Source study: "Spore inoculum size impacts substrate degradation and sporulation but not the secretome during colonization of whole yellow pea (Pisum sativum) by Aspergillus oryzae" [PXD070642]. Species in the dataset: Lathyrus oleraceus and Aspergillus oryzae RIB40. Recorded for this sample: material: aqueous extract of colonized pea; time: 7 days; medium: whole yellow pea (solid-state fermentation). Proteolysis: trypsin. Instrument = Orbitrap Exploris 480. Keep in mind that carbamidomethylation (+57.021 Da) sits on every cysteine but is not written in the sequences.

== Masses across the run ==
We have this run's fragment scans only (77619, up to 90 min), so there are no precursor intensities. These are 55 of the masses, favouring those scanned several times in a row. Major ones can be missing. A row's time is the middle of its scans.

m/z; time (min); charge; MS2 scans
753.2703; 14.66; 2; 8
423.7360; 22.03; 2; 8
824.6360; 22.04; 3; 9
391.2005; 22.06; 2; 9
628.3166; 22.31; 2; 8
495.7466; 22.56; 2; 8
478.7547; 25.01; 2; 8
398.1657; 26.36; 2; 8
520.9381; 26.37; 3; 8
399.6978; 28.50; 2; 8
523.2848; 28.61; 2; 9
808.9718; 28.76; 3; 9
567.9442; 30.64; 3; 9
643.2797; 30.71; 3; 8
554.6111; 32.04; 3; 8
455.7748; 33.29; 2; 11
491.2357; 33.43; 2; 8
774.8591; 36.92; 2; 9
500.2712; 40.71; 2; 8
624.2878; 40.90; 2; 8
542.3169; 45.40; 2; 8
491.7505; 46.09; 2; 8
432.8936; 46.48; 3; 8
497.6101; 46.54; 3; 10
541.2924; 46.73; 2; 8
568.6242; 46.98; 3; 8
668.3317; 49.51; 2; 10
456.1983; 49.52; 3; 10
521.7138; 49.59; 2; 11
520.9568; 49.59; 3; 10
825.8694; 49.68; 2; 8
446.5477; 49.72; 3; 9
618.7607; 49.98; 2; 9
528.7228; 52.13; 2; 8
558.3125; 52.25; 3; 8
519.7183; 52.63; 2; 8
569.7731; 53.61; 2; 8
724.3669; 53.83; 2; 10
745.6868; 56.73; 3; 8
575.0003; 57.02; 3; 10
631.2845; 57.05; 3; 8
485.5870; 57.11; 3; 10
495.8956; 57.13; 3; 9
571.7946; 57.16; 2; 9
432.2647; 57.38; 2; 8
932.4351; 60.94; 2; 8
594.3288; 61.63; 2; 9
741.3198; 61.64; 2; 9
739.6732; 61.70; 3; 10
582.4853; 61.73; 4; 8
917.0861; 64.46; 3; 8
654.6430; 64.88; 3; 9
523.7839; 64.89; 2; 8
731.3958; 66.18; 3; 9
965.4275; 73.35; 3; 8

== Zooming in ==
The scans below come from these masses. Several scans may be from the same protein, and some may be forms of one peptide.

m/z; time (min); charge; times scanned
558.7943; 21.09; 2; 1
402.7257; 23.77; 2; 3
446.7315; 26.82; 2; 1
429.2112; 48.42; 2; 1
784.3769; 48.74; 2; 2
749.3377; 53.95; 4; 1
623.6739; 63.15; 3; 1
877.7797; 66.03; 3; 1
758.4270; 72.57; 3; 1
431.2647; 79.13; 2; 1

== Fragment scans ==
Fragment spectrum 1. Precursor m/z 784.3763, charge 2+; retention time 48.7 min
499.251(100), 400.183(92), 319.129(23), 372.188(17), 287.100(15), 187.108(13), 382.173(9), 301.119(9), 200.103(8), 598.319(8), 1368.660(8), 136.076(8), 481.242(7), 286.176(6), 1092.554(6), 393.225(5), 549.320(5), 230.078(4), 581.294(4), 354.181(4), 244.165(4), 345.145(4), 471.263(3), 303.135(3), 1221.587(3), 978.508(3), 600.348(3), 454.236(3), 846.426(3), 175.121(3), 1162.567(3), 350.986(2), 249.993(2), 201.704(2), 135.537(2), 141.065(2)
Best match: AQFENSNEVGVFAR (0.90)
From: Eukaryotic translation initiation factor 6 (tif6, Q2UTN7)
Fragment assignments: 175.121 y1 | 200.103 b2 | 393.225 y3 | 481.242 y9-NH3^2 | 549.320 y5 | 978.508 y9 | 1092.554 y10 | 1221.587 y11 | 1368.660 y12

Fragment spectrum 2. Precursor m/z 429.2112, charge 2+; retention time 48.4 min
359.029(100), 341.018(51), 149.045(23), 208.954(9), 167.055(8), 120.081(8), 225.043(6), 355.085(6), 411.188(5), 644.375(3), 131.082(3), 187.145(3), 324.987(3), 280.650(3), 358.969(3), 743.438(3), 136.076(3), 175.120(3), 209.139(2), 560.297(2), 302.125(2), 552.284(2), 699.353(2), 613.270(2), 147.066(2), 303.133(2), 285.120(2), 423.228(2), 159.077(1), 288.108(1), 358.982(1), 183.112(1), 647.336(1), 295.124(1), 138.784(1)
Best match: SAFTEFR (0.30)
From: DNA, SC166 (AO090166000060, Q2U9Q4), if the peptide is right
Fragment assignments: 120.081 imm. F | 131.082 a2 | 159.077 b2 | 175.120 y1 | 552.284 y4 | 699.353 y5

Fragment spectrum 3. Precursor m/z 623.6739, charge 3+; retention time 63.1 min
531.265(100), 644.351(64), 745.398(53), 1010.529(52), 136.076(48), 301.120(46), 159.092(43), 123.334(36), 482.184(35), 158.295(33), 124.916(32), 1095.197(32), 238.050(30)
Best match: YIHPTLVDAITIANGNR selected as M+1 (0.90)
From: DNA, SC166 (AO090166000081, Q2U9N3)
Fragment assignments: 136.076 imm. Y | 531.265 y5 | 644.351 y6 | 745.398 y7 | 1010.529 b9

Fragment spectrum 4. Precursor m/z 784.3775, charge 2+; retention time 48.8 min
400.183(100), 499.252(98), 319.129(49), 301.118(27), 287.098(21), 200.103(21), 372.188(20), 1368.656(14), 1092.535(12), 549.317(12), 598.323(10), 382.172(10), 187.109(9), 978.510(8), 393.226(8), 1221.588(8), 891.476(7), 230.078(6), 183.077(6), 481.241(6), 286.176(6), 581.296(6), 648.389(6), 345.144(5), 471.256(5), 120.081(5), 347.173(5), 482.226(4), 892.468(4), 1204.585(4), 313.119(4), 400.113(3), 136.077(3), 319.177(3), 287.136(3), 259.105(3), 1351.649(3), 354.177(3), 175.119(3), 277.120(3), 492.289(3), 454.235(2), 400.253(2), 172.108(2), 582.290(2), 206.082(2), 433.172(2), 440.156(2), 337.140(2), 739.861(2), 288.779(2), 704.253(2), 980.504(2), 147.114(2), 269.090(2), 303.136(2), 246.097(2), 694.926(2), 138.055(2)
The same precursor as scan 1 and at about the same time. Recurring here: that scan's b2, y1, y3, y5, y9, y10, y11 and y12.
Best match: AQFENSNEVGVFAR (0.99)
From: Eukaryotic translation initiation factor 6 (tif6, Q2UTN7)
Fragment assignments: 120.081 imm. F | 172.108 a2 | 175.119 y1 | 183.077 b2-NH3 | 200.103 b2 | 319.177 a3 | 347.173 b3 | 393.226 y3 | 400.183 int. NEVG | 481.241 y9-NH3^2 | 492.289 y4 | 549.317 y5 | 648.389 y6 | 739.861 y13-H2O^2 | 891.476 y8 | 978.510 y9 | 1092.535 y10 | 1221.588 y11 | 1351.649 y12-NH3 | 1368.656 y12

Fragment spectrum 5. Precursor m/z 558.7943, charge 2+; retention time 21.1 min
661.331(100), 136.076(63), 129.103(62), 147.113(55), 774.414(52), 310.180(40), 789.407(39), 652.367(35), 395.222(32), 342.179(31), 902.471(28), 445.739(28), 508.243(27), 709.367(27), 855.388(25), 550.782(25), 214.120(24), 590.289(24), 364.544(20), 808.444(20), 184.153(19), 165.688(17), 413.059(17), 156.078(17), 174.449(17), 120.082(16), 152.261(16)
Best match: VNQLASAEQR selected as M+1 (0.90)
From: DNA, SC166 (AO090166000081, Q2U9N3)
Fragment assignments: 214.120 b2 | 342.179 b3 | 590.289 y5 | 661.331 y6 | 774.414 y7 | 902.471 y8

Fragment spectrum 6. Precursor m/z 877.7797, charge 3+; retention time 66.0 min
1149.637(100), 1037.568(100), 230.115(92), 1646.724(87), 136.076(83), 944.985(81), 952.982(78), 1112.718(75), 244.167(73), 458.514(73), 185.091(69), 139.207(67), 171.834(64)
Best match: QTIADNVLTGSYM[Oxidation]ALSNQGGIVHPK selected as M+1 (0.60)
From: Eukaryotic translation initiation factor 6 (tif6, Q2UTN7), if the peptide is right
Fragment assignments: 136.076 imm. Y | 230.115 b2 | 244.167 y2 | 944.985 y18^2 | 1149.637 y11

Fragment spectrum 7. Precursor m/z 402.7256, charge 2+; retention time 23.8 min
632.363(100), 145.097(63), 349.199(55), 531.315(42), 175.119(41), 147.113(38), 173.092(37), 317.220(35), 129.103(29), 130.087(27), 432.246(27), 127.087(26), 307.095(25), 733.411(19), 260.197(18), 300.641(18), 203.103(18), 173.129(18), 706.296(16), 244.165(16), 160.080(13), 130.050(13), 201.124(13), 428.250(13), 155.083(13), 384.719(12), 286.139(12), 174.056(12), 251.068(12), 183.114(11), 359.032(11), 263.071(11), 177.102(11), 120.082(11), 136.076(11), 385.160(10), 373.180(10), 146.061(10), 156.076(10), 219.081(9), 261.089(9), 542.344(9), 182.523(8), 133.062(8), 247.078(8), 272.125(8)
Best match: ATTVDGLK (0.99)
From: DNA, SC111 (AO090701000838, Q2U7H4)
Fragment assignments: 129.103 y1-H2O | 130.087 y1-NH3 | 145.097 a2 | 147.113 y1 | 155.083 b2-H2O | 173.092 b2 | 173.129 int. TV-CO | 183.114 int. TV-H2O | 201.124 int. TV | 203.103 int. TT | 260.197 y2 | 272.125 int. VDG | 286.139 int. DGL | 317.220 y3 | 432.246 y4 | 531.315 y5 | 632.363 y6 | 733.411 y7

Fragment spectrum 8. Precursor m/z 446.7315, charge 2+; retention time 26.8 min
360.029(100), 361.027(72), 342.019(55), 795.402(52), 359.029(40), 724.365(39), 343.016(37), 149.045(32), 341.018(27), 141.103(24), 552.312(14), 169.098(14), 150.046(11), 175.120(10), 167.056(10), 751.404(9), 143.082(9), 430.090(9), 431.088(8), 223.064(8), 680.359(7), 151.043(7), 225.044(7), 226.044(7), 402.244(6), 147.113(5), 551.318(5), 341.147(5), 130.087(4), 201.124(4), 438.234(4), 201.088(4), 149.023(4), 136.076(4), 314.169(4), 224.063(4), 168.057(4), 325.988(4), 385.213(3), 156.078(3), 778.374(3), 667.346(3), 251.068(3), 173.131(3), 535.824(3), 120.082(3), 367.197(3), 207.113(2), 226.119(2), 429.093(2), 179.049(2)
Best match: PAGDYTIR (0.99)
From: DNA, SC166 (AO090166000081, Q2U9N3)
Fragment assignments: 136.076 imm. Y | 141.103 a2 | 169.098 b2 | 175.120 y1 | 226.119 b3 | 341.147 b4 | 552.312 y4 | 667.346 y5 | 724.365 y6 | 778.374 y7-NH3 | 795.402 y7

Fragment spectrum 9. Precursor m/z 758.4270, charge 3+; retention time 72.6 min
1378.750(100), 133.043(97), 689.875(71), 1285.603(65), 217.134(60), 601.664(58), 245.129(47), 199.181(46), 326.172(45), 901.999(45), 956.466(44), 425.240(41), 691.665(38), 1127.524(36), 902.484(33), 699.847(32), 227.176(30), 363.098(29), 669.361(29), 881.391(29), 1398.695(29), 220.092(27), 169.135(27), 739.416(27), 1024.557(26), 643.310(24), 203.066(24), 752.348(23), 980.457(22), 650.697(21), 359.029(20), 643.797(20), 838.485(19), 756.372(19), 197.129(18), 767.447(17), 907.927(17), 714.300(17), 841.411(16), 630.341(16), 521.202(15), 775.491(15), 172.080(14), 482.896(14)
Best match: IIPFPVEVPSQEVAQTHILR (0.90)
From: DNA, SC166 (AO090166000081, Q2U9N3)
Fragment assignments: 199.181 a2 | 227.176 b2 | 326.172 int. PVE | 425.240 int. PVEV | 669.361 int. PFPVEV | 689.875 y12^2 | 739.416 y13^2 | 767.447 y6 | 838.485 y7 | 901.999 y16^2 | 1378.750 y12
Another precursor seems to contribute: SDCPDSTLLGTFVENHDNPR/3 at m/z 758.67, with 203.066 b2 | 363.098 b3 | 752.348 y6 | 881.391 y7 | 980.457 y8 | 1127.524 y9

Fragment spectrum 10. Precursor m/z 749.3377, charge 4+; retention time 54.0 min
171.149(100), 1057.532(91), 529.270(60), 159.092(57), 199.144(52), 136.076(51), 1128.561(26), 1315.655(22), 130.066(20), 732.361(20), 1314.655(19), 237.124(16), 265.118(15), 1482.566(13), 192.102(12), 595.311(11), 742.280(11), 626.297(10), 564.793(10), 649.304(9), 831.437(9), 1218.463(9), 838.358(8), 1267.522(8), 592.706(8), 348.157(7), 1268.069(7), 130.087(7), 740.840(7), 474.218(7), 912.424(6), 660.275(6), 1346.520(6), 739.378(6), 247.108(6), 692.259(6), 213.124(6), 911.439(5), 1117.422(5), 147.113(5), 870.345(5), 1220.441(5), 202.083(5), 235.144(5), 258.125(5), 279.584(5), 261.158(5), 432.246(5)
Best match: VVYTTTEESHCCNVWAPEVHYLGDK (0.90)
From: DNA, SC111 (AO090701000838, Q2U7H4)
Fragment assignments: 130.087 y1-NH3 | 136.076 imm. Y | 147.113 y1 | 159.092 imm. W | 171.149 a2 | 199.144 b2 | 237.124 int. YT-CO | 247.108 int. YT-H2O | 258.125 int. WA | 265.118 int. YT | 432.246 y4 | 529.270 y9^2 | 564.793 y10^2 | 595.311 y5 | 626.297 int. PEVHY | 732.361 y6 | 739.378 int. PEVHYL | 831.437 y7 | 1057.532 y9 | 1128.561 y10 | 1314.655 y11 | 1315.655 y11 isotope

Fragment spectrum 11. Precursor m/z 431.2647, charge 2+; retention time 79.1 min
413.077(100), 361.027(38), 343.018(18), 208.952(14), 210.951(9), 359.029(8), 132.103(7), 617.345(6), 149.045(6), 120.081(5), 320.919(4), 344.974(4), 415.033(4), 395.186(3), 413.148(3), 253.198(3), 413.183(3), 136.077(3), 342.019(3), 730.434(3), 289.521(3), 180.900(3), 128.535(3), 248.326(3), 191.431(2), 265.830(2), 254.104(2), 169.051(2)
Best match: no confident match

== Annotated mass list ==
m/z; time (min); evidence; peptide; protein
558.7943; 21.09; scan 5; VNQLASAEQR selected as M+1; DNA, SC166 (Q2U9N3)
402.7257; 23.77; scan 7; ATTVDGLK; DNA, SC111 (Q2U7H4)
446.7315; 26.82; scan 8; PAGDYTIR; DNA, SC166 (Q2U9N3)
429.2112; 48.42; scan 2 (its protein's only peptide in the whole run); SAFTEFR (only a guess); DNA, SC166 (Q2U9Q4), if the peptide is right (rests on one peptide)
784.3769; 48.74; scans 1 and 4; AQFENSNEVGVFAR; tif6
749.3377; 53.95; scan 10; VVYTTTEESHCCNVWAPEVHYLGDK; DNA, SC111 (Q2U7H4)
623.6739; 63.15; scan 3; YIHPTLVDAITIANGNR selected as M+1; DNA, SC166 (Q2U9N3)
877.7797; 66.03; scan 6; QTIADNVLTGSYM[Oxidation]ALSNQGGIVHPK selected as M+1 (uncertain); tif6, if the peptide is right
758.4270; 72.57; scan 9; IIPFPVEVPSQEVAQTHILR; DNA, SC166 (Q2U9N3)
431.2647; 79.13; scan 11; unknown; -

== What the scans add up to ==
- Scans 3, 5, 8 and 9: 4 peptides of DNA, SC166 (AO090166000081, Q2U9N3). These scans cover residues 227-236, 326-342, 352-359 and 411-430 of its 598 residues.
- Scans 7 and 10: 2 peptides of DNA, SC111 (AO090701000838, Q2U7H4). These scans cover residues 23-30 and 36-60 of its 290 residues.